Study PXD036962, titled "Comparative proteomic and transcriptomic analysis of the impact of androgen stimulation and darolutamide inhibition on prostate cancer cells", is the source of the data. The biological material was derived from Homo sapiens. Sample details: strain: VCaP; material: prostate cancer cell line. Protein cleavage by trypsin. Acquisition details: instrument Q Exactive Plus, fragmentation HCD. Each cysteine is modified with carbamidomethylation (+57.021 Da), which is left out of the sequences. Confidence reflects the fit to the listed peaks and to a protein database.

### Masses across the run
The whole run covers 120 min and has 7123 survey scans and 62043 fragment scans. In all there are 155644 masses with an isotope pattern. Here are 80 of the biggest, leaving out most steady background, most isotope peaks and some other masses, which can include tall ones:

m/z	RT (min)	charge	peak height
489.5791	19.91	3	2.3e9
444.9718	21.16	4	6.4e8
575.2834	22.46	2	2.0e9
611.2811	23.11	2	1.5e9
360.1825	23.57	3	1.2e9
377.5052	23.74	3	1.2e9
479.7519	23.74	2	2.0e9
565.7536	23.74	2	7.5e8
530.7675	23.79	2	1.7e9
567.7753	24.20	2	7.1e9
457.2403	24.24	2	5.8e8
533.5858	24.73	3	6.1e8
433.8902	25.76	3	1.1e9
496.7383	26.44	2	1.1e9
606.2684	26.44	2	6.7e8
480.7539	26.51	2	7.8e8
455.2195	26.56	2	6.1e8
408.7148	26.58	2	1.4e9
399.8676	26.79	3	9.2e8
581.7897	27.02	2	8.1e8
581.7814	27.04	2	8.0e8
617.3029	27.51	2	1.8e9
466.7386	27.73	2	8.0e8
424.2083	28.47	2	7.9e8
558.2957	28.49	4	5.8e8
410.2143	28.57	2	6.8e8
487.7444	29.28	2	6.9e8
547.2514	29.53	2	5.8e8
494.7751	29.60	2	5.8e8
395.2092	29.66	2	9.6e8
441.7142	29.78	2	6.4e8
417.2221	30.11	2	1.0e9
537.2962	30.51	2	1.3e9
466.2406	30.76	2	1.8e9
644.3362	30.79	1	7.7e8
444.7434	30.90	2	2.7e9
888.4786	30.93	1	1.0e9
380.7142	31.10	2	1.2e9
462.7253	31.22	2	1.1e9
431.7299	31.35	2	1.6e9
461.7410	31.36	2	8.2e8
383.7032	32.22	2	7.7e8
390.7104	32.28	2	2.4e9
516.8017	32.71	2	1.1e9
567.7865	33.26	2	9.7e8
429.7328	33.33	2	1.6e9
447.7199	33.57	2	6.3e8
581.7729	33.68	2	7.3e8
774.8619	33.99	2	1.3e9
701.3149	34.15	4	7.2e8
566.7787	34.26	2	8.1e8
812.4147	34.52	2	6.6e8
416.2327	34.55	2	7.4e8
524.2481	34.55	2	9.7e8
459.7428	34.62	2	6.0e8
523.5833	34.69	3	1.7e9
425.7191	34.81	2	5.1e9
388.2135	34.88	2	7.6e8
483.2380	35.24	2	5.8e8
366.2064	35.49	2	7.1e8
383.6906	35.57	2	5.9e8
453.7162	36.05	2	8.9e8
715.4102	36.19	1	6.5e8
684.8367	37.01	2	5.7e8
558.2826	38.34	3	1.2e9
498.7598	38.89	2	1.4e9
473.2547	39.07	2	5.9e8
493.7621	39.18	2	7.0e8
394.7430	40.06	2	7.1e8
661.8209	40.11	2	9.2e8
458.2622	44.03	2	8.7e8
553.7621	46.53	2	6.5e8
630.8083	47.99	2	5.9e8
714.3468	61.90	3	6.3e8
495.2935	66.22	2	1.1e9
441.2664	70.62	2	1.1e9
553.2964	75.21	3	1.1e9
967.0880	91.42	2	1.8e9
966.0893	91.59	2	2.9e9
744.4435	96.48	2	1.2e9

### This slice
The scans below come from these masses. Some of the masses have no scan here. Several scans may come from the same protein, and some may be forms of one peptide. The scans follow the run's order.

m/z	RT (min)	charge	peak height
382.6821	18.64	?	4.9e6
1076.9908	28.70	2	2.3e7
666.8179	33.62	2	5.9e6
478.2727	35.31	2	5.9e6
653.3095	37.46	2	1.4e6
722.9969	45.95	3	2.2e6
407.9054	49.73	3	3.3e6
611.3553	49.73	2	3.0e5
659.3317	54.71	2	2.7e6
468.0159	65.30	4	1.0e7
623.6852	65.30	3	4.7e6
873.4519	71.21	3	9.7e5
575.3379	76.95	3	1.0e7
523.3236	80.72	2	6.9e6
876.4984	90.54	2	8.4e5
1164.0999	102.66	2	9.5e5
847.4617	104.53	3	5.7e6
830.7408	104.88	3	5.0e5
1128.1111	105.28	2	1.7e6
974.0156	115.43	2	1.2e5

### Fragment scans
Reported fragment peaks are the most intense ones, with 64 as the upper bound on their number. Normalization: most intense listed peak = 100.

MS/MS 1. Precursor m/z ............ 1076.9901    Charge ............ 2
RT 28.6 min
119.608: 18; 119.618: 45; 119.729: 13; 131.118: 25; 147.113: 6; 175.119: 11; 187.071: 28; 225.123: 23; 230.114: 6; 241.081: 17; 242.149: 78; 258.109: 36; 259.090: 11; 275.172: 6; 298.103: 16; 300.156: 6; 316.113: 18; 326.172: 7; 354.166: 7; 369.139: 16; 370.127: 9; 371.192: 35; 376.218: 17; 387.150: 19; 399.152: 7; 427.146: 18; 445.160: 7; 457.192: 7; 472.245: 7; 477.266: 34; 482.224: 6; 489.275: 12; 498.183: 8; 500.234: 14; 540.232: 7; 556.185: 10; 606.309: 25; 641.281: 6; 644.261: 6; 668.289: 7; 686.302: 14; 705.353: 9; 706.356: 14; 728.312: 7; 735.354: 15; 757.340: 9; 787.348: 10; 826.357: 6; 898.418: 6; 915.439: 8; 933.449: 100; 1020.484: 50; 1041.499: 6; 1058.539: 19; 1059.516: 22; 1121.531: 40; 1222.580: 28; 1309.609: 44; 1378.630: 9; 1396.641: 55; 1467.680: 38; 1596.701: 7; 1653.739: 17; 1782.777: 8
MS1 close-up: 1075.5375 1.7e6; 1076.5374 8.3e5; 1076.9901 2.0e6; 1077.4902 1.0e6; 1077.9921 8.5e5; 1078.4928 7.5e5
Putative peptide: LQEEGEASSTTSPTEETTQK
ID confidence: 99%
From: Androgen receptor (AR, P10275)
Annotation: y1+ 147.11 | y2+ 275.17 | y3+ 376.22 | y4+ 477.27 | y5+ 606.31 | y6+ 735.35 | y8+ 933.45 | y9+ 1020.48 | y10+ 1121.53 | y11+ 1222.58 | y12+ 1309.61 | y13+ 1396.64 | y14+ 1467.68 | y16+ 1653.74 | y17+ 1782.78 | b2+ 242.15 | b3+ 371.19 | b4+ 500.23 | b6+ 686.30 | b7+ 757.34 | y8-H2O+ 915.44 | y13-H2O+ 1378.63 | b2-NH3+ 225.12 | b3-NH3+ 354.17 | b4-H2O+ 482.22 | b5-NH3+ 540.23 | b6-H2O+ 668.29 | b8-H2O+ 826.36 | EG internal 187.07 | TQ internal 230.11 | EE-H2O internal 241.08 | QE internal 258.11 | EE internal 259.09 | EEG-H2O internal 298.10 | EEG internal 316.11 | QEE-H2O internal 369.14 | QEE internal 387.15 | PTEE internal 457.19

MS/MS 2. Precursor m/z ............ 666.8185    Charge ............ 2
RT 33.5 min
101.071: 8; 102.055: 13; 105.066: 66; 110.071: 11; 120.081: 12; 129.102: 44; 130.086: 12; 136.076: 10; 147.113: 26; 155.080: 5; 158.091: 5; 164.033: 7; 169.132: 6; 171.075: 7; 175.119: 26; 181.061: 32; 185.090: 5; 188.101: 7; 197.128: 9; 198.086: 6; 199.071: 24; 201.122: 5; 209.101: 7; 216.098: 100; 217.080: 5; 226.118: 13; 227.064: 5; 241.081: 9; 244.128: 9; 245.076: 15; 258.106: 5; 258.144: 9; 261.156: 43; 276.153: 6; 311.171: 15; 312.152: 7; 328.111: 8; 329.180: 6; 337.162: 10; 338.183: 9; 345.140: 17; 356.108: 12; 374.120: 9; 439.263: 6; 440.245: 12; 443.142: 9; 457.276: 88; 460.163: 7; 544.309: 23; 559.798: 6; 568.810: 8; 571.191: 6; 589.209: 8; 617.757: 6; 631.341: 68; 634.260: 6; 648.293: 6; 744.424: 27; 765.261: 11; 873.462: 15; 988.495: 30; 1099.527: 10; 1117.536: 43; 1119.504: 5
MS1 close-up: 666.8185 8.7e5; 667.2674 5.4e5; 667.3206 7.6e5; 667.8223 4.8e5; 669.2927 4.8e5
Putative peptide: SQEDEISSPVNK
ID confidence: 99%
From: Telomere-associated protein RIF1 (RIF1, Q5UIP0)
Annotation: y1+ 147.11 | y2+ 261.16 | y4+ 457.28 | y5+ 544.31 | y6+ 631.34 | y7+ 744.42 | y8+ 873.46 | y9+ 988.50 | y10+ 1117.54 | b2+ 216.10 | b3+ 345.14 | b4+ 460.16 | b5+ 589.21 | y1-H2O+ 129.10 | y1-NH3+ 130.09 | y2-NH3+ 244.13 | y4-H2O+ 439.26 | y4-NH3+ 440.25 | y10-H2O+ 1099.53 | b2-H2O+ 198.09 | b2-NH3+ 199.07 | b3-NH3+ 328.11 | b4-NH3+ 443.14 | a2+ 188.10 | PV-CO internal 169.13 | SP internal 185.09 | PV internal 197.13 | IS internal 201.12 | ED-CO internal 217.08 | ED-H2O internal 227.06 | ED internal 245.08 | QE internal 258.11 | PVN internal 311.17 | EDE-H2O internal 356.11 | EDE internal 374.12 | imm(Q) 101.07 | imm(E) 102.06

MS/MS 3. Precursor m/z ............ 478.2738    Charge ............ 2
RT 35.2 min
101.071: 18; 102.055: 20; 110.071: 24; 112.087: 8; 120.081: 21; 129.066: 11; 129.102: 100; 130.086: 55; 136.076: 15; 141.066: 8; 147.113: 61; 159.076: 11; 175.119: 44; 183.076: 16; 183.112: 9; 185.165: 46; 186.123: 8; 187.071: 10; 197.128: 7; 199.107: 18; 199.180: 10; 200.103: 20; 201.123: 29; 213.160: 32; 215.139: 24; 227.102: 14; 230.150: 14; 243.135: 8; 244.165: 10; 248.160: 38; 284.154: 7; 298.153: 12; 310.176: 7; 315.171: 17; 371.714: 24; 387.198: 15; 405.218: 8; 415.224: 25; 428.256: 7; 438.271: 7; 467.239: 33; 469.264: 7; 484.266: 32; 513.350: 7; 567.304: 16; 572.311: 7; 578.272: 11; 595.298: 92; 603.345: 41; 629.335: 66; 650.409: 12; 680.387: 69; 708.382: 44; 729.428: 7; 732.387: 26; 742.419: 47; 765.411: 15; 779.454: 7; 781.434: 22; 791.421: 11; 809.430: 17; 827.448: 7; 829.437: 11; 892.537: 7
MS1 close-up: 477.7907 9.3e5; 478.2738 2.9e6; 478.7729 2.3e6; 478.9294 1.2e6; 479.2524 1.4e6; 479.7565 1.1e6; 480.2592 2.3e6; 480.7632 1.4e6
Putative peptide: RFYQLTK
ID confidence: 98%
From: Androgen receptor (AR, P10275) (or a close relative)
Annotation: y1+ 147.11 | y2+ 248.16 | b3+ 467.24 | b4+ 595.30 | b4++ 298.15 | b5+ 708.38 | b6+ 809.43 | b6++ 405.22 | y1-H2O+ 129.10 | y1-NH3+ 130.09 | y2-H2O+ 230.15 | b4-NH3+ 578.27 | b6-H2O+ 791.42 | a4+ 567.30 | a5+ 680.39 | a6+ 781.43 | precursor-H2O++ 469.26 | imm(Q) 101.07 | imm(R-NH3) 112.09 | imm(F) 120.08 | imm(Y) 136.08

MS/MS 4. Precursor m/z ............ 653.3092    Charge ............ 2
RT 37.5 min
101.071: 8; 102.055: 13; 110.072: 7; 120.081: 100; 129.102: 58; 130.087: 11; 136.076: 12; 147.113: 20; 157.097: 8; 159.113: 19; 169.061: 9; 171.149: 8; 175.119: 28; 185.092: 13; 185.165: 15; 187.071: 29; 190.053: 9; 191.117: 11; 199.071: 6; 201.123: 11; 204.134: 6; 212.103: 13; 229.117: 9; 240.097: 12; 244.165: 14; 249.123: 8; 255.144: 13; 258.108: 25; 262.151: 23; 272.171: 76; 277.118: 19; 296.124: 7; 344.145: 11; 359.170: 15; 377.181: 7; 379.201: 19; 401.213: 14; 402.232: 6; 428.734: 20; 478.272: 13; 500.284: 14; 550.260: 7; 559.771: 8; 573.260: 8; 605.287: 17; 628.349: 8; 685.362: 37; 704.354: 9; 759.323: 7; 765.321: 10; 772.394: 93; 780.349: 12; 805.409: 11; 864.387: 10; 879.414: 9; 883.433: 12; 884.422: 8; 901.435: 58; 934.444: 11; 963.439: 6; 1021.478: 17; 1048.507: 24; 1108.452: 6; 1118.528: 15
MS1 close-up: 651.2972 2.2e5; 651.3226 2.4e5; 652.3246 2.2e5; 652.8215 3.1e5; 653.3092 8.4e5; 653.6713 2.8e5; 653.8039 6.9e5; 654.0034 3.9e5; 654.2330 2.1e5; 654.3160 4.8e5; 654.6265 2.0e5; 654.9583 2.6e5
Putative peptide: EGAFESGQVEPR
ID confidence: 99%
From: High affinity cGMP-specific 3',5'-cyclic phosphodiesterase 9A (PDE9A, O76083)
Annotation: y1+ 175.12 | y2+ 272.17 | y3+ 401.21 | y4+ 500.28 | y6+ 685.36 | y7+ 772.39 | y8+ 901.44 | y9+ 1048.51 | b2+ 187.07 | b3+ 258.11 | y2-NH3+ 255.14 | y8-H2O+ 883.43 | b2-H2O+ 169.06 | b3-H2O+ 240.10 | a1+ 102.06 | VE-CO internal 201.12 | VE internal 229.12 | FE-CO internal 249.12 | FE internal 277.12 | imm(Q) 101.07 | imm(F) 120.08

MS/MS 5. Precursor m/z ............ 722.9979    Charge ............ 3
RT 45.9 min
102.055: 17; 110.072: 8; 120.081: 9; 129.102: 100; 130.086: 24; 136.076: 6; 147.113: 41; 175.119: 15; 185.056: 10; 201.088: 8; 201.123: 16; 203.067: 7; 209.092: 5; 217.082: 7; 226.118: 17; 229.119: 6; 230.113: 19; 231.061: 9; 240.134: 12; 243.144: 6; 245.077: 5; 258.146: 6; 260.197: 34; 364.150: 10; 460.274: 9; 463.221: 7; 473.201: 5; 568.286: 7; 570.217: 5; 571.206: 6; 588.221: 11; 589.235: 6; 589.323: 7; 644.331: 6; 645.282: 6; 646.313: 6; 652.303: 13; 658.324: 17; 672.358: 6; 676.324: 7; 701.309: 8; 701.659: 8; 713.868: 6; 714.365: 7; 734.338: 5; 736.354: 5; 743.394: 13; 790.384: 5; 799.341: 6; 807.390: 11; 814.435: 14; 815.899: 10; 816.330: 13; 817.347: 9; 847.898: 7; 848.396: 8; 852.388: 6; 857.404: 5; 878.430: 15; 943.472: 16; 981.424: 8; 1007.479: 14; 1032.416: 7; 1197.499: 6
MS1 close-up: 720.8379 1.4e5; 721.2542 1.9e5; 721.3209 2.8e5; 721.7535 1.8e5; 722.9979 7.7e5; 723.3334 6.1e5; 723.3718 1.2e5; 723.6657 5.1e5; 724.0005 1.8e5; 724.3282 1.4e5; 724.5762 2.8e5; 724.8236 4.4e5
Putative peptide: DDNKDIDSEKEAAM[+15.9949]EAEIK
ID confidence: 99%
From: Transcription elongation regulator 1 (TCERG1, O14776)
Annotation: y1+ 147.11 | y2+ 260.20 | y4+ 460.27 | y5+ 589.32 | y6+ 736.35 | y7+ 807.39 | y8+ 878.43 | y9+ 1007.48 | y10++ 568.29 | y12++ 676.32 | y14++ 790.38 | y15++ 847.90 | y17+++ 646.31 | b2+ 231.06 | b4+ 473.20 | b5+ 588.22 | b6+ 701.31 | b7+ 816.33 | b9+ 1032.42 | b11++ 645.28 | y1-H2O+ 129.10 | y1-NH3+ 130.09 | y6-CH4SO+ 672.36 | y7-CH4SO+ 743.39 | y8-CH4SO+ 814.44 | y9-CH4SO+ 943.47 | y15-CH4SO++ 815.90 | b5-H2O+ 570.22 | b5-NH3+ 571.21 | a2+ 203.07 | precursor-CH4SO+++ 701.66 | imm(E) 102.06 | y15++ 13C 848.40

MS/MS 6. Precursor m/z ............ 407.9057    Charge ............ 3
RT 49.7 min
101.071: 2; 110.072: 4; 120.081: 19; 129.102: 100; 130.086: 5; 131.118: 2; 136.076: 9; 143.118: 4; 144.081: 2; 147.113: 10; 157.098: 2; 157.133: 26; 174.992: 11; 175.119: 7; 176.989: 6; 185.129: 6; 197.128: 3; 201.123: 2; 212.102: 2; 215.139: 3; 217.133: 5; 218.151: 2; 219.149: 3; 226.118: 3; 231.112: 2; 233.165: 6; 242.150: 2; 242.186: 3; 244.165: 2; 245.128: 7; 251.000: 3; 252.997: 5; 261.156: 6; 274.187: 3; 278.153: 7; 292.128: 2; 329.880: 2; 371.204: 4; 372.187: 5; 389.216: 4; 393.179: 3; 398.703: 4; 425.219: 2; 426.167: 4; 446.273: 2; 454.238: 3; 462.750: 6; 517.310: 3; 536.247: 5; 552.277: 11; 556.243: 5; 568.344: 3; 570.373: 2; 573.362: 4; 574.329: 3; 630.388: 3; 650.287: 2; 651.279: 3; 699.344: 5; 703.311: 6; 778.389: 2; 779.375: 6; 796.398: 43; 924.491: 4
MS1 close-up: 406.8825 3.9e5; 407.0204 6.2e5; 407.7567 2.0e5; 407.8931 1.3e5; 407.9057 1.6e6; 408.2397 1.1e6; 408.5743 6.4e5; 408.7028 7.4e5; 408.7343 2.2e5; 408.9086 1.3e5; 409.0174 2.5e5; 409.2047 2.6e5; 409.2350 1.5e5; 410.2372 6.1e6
Putative peptide: LAIKPFYQNK
ID confidence: 99%
From: Protein SCAF11 (SCAF11, Q99590)
Annotation: y1+ 147.11 | y2+ 261.16 | y3+ 389.22 | y4+ 552.28 | y5+ 699.34 | y6+ 796.40 | y6++ 398.70 | y7+ 924.49 | y7++ 462.75 | b2+ 185.13 | y1-H2O+ 129.10 | y1-NH3+ 130.09 | y3-H2O+ 371.20 | y3-NH3+ 372.19 | y6-NH3+ 779.38 | y7-NH3++ 454.24 | a2+ 157.13 | PFYQ internal 536.25 | imm(Q) 101.07 | imm(F) 120.08 | imm(Y) 136.08

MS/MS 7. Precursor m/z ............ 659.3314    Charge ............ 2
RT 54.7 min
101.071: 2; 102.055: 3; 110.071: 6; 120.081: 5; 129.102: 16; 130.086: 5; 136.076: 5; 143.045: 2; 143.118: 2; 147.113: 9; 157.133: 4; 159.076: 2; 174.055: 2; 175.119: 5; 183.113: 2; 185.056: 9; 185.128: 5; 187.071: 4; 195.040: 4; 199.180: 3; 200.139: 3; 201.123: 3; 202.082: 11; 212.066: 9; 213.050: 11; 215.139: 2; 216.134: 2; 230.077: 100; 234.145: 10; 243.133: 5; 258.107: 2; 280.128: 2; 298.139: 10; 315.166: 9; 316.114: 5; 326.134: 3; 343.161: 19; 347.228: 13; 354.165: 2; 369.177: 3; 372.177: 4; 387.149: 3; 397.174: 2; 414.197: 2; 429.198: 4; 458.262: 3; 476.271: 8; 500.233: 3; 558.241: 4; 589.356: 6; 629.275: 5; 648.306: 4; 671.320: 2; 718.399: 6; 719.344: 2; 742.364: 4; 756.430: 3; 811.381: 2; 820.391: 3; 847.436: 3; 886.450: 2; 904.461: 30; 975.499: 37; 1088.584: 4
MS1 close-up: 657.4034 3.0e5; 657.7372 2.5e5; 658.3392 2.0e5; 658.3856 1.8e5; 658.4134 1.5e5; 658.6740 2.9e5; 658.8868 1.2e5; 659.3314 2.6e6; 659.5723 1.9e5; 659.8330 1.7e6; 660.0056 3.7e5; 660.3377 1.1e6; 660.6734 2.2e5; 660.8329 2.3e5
Putative peptide: DNIAGEELELSK
ID confidence: 99%
From: Protein cordon-bleu (COBL, O75128)
Annotation: y1+ 147.11 | y2+ 234.15 | y3+ 347.23 | y4+ 476.27 | y5+ 589.36 | y6+ 718.40 | y7+ 847.44 | y8+ 904.46 | y9+ 975.50 | y10+ 1088.58 | b2+ 230.08 | b3+ 343.16 | b4+ 414.20 | y1-H2O+ 129.10 | y1-NH3+ 130.09 | y2-H2O+ 216.13 | y4-H2O+ 458.26 | y8-H2O+ 886.45 | b2-H2O+ 212.07 | b2-NH3+ 213.05 | b3-NH3+ 326.13 | b4-NH3+ 397.17 | a2+ 202.08 | a3+ 315.17 | IA-CO internal 157.13 | GE-CO internal 159.08 | LS-H2O internal 183.11 | IA internal 185.13 | GE internal 187.07 | LS internal 201.12 | EL-CO internal 215.14 | EL internal 243.13 | AGE internal 258.11 | GEE internal 316.11 | EEL-H2O internal 354.17 | EEL internal 372.18 | AGEE internal 387.15 | GEEL internal 429.20 | imm(E) 102.06

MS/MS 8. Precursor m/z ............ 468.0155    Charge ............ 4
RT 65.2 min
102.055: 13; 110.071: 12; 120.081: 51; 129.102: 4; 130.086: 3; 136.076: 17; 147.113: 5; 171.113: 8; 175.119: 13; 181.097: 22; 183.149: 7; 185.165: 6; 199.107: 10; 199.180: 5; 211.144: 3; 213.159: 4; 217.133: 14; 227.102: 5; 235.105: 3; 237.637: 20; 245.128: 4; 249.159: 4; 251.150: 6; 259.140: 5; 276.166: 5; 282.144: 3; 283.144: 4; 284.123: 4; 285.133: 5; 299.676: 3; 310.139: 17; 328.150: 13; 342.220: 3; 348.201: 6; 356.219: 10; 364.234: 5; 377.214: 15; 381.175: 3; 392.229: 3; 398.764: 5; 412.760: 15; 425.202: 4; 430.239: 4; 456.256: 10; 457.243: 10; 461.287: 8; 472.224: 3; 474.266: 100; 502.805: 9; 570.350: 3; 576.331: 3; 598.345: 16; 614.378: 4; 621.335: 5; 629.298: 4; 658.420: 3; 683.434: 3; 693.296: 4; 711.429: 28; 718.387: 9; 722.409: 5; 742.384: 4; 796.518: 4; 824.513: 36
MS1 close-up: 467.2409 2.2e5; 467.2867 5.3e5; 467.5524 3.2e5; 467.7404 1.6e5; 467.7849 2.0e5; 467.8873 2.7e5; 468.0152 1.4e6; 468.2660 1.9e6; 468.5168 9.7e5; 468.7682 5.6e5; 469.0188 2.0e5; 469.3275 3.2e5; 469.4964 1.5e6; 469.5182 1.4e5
Putative peptide: PLHLHIIPTEPFPTTR
ID confidence: 99%
From: RNA helicase aquarius (AQR, O60306)
Annotation: y1+ 175.12 | y2+ 276.17 | y3+ 377.21 | y4+ 474.27 | y4++ 237.64 | y5+ 621.34 | y6+ 718.39 | b2+ 211.14 | b3+ 348.20 | b4+ 461.29 | b5+ 598.35 | b5++ 299.68 | b6+ 711.43 | b6++ 356.22 | b7+ 824.51 | b7++ 412.76 | b10++ 576.33 | y2-NH3+ 259.14 | y4-H2O+ 456.26 | y4-NH3+ 457.24 | b9-H2O++ 502.81 | a2+ 183.15 | a5+ 570.35 | a6+ 683.43 | a7+ 796.52 | PT-CO internal 171.11 | PT-H2O internal 181.10 | PT internal 199.11 | PF-CO internal 217.13 | EP internal 227.10 | PF internal 245.13 | LH internal 251.15 | PTE-H2O internal 310.14 | PTE internal 328.15 | LHL internal 364.23 | PTEP internal 425.20 | imm(E) 102.06 | imm(H) 110.07 | imm(F) 120.08

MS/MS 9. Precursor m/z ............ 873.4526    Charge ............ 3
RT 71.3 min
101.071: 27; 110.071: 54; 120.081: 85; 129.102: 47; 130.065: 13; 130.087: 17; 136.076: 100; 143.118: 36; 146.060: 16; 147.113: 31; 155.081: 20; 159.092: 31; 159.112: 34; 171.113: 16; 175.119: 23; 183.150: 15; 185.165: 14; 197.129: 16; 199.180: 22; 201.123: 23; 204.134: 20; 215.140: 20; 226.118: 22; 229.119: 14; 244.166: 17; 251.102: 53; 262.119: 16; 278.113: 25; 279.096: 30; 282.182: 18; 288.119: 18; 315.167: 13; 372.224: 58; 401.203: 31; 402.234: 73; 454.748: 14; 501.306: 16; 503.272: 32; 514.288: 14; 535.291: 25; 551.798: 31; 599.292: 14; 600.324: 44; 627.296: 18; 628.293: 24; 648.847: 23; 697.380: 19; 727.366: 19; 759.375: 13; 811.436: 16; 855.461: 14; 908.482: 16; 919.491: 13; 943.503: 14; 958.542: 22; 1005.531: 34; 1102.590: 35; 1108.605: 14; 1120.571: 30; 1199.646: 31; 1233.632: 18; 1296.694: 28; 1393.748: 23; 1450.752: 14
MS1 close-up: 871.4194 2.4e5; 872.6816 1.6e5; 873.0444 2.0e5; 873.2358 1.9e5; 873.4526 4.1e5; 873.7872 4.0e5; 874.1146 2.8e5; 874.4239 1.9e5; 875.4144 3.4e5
Putative peptide: DYYNFPLALAGPPPPPPPPHPHAR
ID confidence: 90%
From: Androgen receptor (AR, P10275)
Annotation: y1+ 175.12 | y7+ 811.44 | y8+ 908.48 | y8++ 454.75 | y9+ 1005.53 | y9++ 503.27 | y10+ 1102.59 | y10++ 551.80 | y11+ 1199.65 | y11++ 600.32 | y12+ 1296.69 | y12++ 648.85 | y13+ 1393.75 | y13++ 697.38 | y14+ 1450.75 | y19++ 958.54 | b2+ 279.10 | a2+ 251.10 | GP internal 155.08 | AGP internal 226.12 | NF internal 262.12 | YN internal 278.11 | PLA internal 282.18 | imm(H) 110.07 | imm(F) 120.08 | imm(Y) 136.08

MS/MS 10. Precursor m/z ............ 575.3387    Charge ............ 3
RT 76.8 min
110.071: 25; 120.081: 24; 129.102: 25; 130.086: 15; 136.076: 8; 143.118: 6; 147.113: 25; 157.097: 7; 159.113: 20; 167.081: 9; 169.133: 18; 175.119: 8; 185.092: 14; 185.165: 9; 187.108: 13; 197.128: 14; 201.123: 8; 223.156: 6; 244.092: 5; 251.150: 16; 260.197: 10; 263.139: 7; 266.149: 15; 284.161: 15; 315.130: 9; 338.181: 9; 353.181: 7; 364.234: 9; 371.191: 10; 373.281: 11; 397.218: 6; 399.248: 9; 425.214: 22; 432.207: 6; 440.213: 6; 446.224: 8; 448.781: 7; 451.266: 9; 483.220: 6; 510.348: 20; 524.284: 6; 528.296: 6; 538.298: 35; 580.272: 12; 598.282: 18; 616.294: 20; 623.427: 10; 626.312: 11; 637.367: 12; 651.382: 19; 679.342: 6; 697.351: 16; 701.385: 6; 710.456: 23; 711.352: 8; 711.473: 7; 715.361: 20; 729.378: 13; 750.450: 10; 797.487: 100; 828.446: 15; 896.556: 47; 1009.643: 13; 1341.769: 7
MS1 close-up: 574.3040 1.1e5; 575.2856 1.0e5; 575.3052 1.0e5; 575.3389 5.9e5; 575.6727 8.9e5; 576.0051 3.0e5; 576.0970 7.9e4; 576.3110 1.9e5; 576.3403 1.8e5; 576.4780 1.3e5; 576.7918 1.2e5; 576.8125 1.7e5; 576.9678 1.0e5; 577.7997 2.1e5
Putative peptide: VPSVSSSALVSSLHLLK
ID confidence: 98%
From: Coatomer subunit gamma-1 (COPG1, Q9Y678)
Annotation: y1+ 147.11 | y2+ 260.20 | y3+ 373.28 | y5+ 623.43 | y6+ 710.46 | y7+ 797.49 | y7++ 399.25 | y8+ 896.56 | y8++ 448.78 | y9+ 1009.64 | y13+ 1341.77 | b2+ 197.13 | b3+ 284.16 | b8+ 715.36 | b9+ 828.45 | y1-H2O+ 129.10 | y1-NH3+ 130.09 | b3-H2O+ 266.15 | b7-H2O+ 626.31 | b8-H2O+ 697.35 | a2+ 169.13 | PS-CO internal 157.10 | SV-CO internal 159.11 | PS-H2O internal 167.08 | PS internal 185.09 | SV internal 187.11 | SL internal 201.12 | LH-CO internal 223.16 | LH internal 251.15 | SLH internal 338.18 | LHL internal 364.23 | PSVS internal 371.19 | SSLH internal 425.21 | SLHL internal 451.27 | imm(H) 110.07

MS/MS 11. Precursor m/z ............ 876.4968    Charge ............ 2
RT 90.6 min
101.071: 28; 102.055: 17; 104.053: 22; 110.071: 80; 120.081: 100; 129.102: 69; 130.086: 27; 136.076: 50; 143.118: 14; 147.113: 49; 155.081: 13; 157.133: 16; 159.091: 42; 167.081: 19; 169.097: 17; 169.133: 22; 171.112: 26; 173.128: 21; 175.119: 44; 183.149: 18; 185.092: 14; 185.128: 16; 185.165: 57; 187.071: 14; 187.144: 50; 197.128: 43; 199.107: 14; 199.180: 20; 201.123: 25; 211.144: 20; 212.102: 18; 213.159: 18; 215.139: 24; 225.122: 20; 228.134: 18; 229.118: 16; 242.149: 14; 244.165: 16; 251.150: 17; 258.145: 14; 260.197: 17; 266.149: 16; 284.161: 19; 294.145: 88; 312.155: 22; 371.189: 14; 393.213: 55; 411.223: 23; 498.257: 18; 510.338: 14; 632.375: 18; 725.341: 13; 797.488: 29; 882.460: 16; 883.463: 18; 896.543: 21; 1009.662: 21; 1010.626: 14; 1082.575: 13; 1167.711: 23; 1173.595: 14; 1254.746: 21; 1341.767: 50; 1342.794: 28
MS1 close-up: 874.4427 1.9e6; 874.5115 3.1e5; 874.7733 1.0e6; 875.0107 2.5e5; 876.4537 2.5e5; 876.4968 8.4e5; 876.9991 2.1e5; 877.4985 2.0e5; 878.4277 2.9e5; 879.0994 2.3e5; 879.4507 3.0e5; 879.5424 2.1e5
Compared with scan 10, the neutral mass is about 27.98 Da heavier. Shared peaks include that scan's y1+, y2+, y7+ and y13+.
Putative peptide: [+27.9949]-VPSVSSSALVSSLHLLK
ID confidence: 85%
From: Coatomer subunit gamma-1 (COPG1, Q9Y678)
Annotation: y1+ 147.11 | y2+ 260.20 | y4+ 510.34 | y7+ 797.49 | y11+ 1167.71 | y12+ 1254.75 | y13+ 1341.77 | b2+ 225.12 | b3+ 312.16 | b4+ 411.22 | b5+ 498.26 | y1-H2O+ 129.10 | y1-NH3+ 130.09 | b3-H2O+ 294.15 | b4-H2O+ 393.21 | b8-H2O+ 725.34 | a2+ 197.13 | a3+ 284.16 | PSVS internal 371.19 | imm(H) 110.07

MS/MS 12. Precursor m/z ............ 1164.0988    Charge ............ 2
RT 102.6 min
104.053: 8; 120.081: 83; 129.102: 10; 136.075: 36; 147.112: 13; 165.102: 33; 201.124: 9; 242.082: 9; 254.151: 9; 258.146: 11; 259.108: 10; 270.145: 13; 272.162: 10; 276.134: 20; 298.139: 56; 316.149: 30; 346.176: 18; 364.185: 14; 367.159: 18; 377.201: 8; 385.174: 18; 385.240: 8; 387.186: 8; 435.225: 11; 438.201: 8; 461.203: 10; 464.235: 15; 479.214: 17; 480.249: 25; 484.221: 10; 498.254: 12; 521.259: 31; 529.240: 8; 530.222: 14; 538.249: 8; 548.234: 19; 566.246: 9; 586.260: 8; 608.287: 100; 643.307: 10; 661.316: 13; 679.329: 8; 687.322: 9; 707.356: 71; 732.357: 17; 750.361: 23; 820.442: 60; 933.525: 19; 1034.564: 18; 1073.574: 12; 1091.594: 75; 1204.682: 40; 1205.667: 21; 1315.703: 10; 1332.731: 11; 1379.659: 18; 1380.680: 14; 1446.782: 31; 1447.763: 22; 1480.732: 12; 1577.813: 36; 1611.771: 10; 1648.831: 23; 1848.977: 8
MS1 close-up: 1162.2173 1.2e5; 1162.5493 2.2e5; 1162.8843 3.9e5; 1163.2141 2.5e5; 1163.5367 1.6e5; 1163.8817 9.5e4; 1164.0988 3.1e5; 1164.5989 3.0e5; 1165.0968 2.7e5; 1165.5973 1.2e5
Putative peptide: DSIYSLAMNQLGTIIVSGSTEK
ID confidence: 99%
From: WD repeat-containing protein 48 (WDR48, Q8TAF3)
Annotation: y1+ 147.11 | y3+ 377.20 | y4+ 464.24 | y5+ 521.26 | y6+ 608.29 | y7+ 707.36 | y8+ 820.44 | y9+ 933.53 | y10+ 1034.56 | y11+ 1091.59 | y12+ 1204.68 | y13+ 1332.73 | y14+ 1446.78 | y15+ 1577.81 | y16+ 1648.83 | y18+ 1848.98 | b3+ 316.15 | b4+ 479.21 | b5+ 566.25 | b6+ 679.33 | b7+ 750.36 | y1-H2O+ 129.10 | y2-H2O+ 258.15 | y11-H2O+ 1073.57 | y13-NH3+ 1315.70 | b3-H2O+ 298.14 | b4-H2O+ 461.20 | b5-H2O+ 548.23 | b6-H2O+ 661.32 | b7-H2O+ 732.36 | a5+ 538.25 | SI internal 201.12 | SLA-H2O internal 254.15 | SLA internal 272.16 | SIY-H2O internal 346.18 | SIY internal 364.19 | YSLA internal 435.23 | imm(M) 104.05 | imm(Y) 136.08

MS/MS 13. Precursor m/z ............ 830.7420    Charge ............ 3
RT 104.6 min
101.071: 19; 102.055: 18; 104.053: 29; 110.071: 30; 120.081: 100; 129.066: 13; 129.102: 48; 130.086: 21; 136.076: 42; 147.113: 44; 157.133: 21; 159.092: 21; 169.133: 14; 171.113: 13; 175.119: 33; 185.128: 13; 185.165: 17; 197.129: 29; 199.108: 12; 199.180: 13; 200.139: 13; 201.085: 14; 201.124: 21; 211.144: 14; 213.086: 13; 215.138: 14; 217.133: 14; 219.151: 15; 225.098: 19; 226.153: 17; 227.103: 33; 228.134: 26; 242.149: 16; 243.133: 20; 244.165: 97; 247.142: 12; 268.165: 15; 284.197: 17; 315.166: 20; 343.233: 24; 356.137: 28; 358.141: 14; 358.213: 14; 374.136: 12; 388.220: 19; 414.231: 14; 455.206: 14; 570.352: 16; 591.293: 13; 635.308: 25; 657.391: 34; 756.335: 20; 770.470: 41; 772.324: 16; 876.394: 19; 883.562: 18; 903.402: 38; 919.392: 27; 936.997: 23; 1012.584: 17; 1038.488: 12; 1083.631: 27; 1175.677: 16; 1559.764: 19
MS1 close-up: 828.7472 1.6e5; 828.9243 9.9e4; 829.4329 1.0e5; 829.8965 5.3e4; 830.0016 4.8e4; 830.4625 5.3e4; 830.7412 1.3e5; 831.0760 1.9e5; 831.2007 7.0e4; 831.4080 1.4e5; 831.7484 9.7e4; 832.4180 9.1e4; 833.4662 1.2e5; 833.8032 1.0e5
Putative peptide: SHMVSVDFPEMM[+15.9949]AEIISVQVPK
ID confidence: 55%
Also possible: SHMVSVDFPEM[+15.9949]MAEIISVQVPK 40%
Localization is not certain.
From: Androgen receptor (AR, P10275)
Annotation, assuming the first: y1+ 147.11 | y2+ 244.17 | y3+ 343.23 | y5+ 570.35 | y6+ 657.39 | y7+ 770.47 | y8+ 883.56 | y10+ 1083.63 | b2+ 225.10 | b3+ 356.14 | b4+ 455.21 | b7+ 756.34 | b8+ 903.40 | y1-H2O+ 129.10 | y1-NH3+ 130.09 | y2-H2O+ 226.15 | VP-CO internal 169.13 | VP internal 197.13 | PE-CO internal 199.11 | VQ-CO internal 200.14 | AE internal 201.09 | IS internal 201.12 | EI-CO internal 215.14 | PE internal 227.10 | VQ internal 228.13 | EI internal 243.13 | SVQ internal 315.17 | PEM internal 358.14 | SVQV internal 414.23 | imm(Q) 101.07 | imm(E) 102.06 | imm(M) 104.05 | imm(H) 110.07 | imm(F) 120.08

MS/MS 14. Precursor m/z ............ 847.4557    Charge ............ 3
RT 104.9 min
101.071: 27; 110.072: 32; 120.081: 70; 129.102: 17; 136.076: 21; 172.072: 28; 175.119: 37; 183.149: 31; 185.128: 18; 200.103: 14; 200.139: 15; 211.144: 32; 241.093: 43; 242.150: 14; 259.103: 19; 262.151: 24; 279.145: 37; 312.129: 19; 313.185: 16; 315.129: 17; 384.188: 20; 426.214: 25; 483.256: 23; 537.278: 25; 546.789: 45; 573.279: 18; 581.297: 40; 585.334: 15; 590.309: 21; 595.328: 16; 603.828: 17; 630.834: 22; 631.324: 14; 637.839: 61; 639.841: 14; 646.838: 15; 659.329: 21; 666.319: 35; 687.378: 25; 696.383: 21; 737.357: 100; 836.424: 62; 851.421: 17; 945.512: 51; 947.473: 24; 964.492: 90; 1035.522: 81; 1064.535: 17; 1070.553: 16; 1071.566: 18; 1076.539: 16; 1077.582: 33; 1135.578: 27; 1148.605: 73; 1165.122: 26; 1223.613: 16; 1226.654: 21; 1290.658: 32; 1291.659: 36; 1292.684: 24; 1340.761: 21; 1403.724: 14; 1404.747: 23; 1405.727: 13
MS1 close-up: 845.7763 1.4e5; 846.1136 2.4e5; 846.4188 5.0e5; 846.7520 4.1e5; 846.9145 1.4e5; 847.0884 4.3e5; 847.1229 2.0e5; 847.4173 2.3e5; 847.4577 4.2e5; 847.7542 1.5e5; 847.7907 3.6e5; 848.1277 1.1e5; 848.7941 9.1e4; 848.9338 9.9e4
Putative peptide: IPPEREELIQSVLAQVAEQFSR at M+1
ID confidence: 99%
From: High affinity cGMP-specific 3',5'-cyclic phosphodiesterase 9A (PDE9A, O76083)
Annotation: y1+ 175.12 | y2+ 262.15 | y4+ 537.28 | y5+ 666.32 | y6+ 737.36 | y7+ 836.42 | y9+ 1035.52 | y10+ 1148.61 | b2+ 211.14 | b7+ 851.42 | b7++ 426.21 | b9+ 1077.58 | b11+ 1292.68 | b11++ 646.84 | b12++ 696.38 | b8-NH3+ 947.47 | b11-H2O++ 637.84 | b12-H2O++ 687.38 | a2+ 183.15 | LA internal 185.13 | AQ internal 200.10 | IQ internal 242.15 | LAQ internal 313.19 | imm(Q) 101.07 | imm(F) 120.08

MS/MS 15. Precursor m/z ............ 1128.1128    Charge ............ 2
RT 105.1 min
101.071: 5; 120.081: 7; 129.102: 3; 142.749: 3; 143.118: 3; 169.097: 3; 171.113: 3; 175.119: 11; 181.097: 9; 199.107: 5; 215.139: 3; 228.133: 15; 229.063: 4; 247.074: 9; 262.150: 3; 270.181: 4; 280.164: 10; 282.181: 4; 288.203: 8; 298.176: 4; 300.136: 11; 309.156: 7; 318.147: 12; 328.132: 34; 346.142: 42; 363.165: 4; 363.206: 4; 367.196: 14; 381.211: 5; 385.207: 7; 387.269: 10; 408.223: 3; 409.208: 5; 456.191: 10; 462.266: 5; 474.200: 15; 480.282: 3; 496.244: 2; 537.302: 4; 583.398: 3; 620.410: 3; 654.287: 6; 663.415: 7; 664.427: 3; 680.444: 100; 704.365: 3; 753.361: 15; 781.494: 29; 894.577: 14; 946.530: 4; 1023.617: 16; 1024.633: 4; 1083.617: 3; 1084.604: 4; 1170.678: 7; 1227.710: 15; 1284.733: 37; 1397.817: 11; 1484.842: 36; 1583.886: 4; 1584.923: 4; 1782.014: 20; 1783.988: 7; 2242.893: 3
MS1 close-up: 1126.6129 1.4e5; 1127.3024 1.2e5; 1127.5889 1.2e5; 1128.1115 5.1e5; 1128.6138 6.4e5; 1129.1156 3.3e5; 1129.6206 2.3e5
Putative peptide: [+27.9949]-MSVQPTVSLGGFEITPPVVLR
ID confidence: 85%
From: Nucleophosmin (NPM1, P06748)
Annotation: y1+ 175.12 | y2+ 288.20 | y3+ 387.27 | y5+ 583.40 | y6+ 680.44 | y7+ 781.49 | y8+ 894.58 | y9+ 1023.62 | y10+ 1170.68 | y11+ 1227.71 | y12+ 1284.73 | y13+ 1397.82 | y14+ 1484.84 | y17+ 1782.01 | b2+ 247.07 | b3+ 346.14 | b4+ 474.20 | y6-NH3+ 663.42 | y18-H2O++ 946.53 | b2-H2O+ 229.06 | b3-H2O+ 328.13 | b4-H2O+ 456.19 | b6-H2O+ 654.29 | b7-H2O+ 753.36 | a3+ 318.15 | LG-CO internal 143.12 | LG internal 171.11 | PT-H2O internal 181.10 | PT internal 199.11 | IT internal 215.14 | VQ internal 228.13 | PTV-H2O internal 280.16 | PTV internal 298.18 | PTVS internal 385.21 | imm(Q) 101.07 | imm(F) 120.08

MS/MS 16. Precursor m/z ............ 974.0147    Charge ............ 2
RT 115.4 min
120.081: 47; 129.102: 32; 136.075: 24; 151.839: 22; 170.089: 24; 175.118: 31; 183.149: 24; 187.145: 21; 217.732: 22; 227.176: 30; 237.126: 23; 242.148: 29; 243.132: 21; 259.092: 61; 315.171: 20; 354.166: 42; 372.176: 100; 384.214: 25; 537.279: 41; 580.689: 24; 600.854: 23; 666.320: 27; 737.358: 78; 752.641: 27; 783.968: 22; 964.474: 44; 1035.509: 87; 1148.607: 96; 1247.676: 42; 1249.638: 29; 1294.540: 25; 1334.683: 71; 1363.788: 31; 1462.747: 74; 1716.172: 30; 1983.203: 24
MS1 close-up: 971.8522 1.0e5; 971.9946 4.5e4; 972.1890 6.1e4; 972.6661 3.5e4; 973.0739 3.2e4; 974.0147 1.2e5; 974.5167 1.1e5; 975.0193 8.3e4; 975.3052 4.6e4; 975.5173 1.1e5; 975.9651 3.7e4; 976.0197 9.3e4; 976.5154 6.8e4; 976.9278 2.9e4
Putative peptide: EELIQSVLAQVAEQFSR
ID confidence: 99%
From: High affinity cGMP-specific 3',5'-cyclic phosphodiesterase 9A (PDE9A, O76083)
Annotation: y1+ 175.12 | y4+ 537.28 | y5+ 666.32 | y6+ 737.36 | y8+ 964.47 | y9+ 1035.51 | y10+ 1148.61 | y11+ 1247.68 | y12+ 1334.68 | y13+ 1462.75 | b2+ 259.09 | b3+ 372.18 | b3-H2O+ 354.17 | LI internal 227.18 | IQ internal 242.15 | EL internal 243.13 | imm(F) 120.08

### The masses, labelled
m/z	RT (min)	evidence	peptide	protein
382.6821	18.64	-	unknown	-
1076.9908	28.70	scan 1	LQEEGEASSTTSPTEETTQK	AR
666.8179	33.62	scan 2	SQEDEISSPVNK	RIF1
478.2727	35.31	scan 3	RFYQLTK	AR (or a close relative)
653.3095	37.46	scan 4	EGAFESGQVEPR	PDE9A
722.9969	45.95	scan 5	DDNKDIDSEKEAAM[+15.9949]EAEIK	TCERG1
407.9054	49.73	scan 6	LAIKPFYQNK	SCAF11
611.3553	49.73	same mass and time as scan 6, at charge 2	LAIKPFYQNK	SCAF11
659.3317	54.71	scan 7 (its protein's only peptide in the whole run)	DNIAGEELELSK	COBL (rests on one peptide)
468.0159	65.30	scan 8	PLHLHIIPTEPFPTTR	AQR
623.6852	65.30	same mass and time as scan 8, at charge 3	PLHLHIIPTEPFPTTR	AQR
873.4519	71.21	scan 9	DYYNFPLALAGPPPPPPPPHPHAR	AR
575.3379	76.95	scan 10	VPSVSSSALVSSLHLLK	COPG1
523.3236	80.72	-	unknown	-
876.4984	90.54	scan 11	[+27.9949]-VPSVSSSALVSSLHLLK	COPG1
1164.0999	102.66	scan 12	DSIYSLAMNQLGTIIVSGSTEK	WDR48
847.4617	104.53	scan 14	IPPEREELIQSVLAQVAEQFSR at M+1	PDE9A
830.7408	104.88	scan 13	SHMVSVDFPEMM[+15.9949]AEIISVQVPK (site uncertain)	AR
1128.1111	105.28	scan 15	[+27.9949]-MSVQPTVSLGGFEITPPVVLR	NPM1
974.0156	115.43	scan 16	EELIQSVLAQVAEQFSR	PDE9A

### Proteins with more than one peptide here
- Scans 1, 3, 9 and 13: 4 peptides of Androgen receptor (AR, P10275). These scans cover residues 363-386, 640-659, 856-862 and 885-906 of its 920 residues. 1 of the peptides could also come from a close relative.
- Scans 4, 14 and 16: 3 peptides of High affinity cGMP-specific 3',5'-cyclic phosphodiesterase 9A (PDE9A, O76083). These scans cover residues 120-131 and 145-166 of its 593 residues.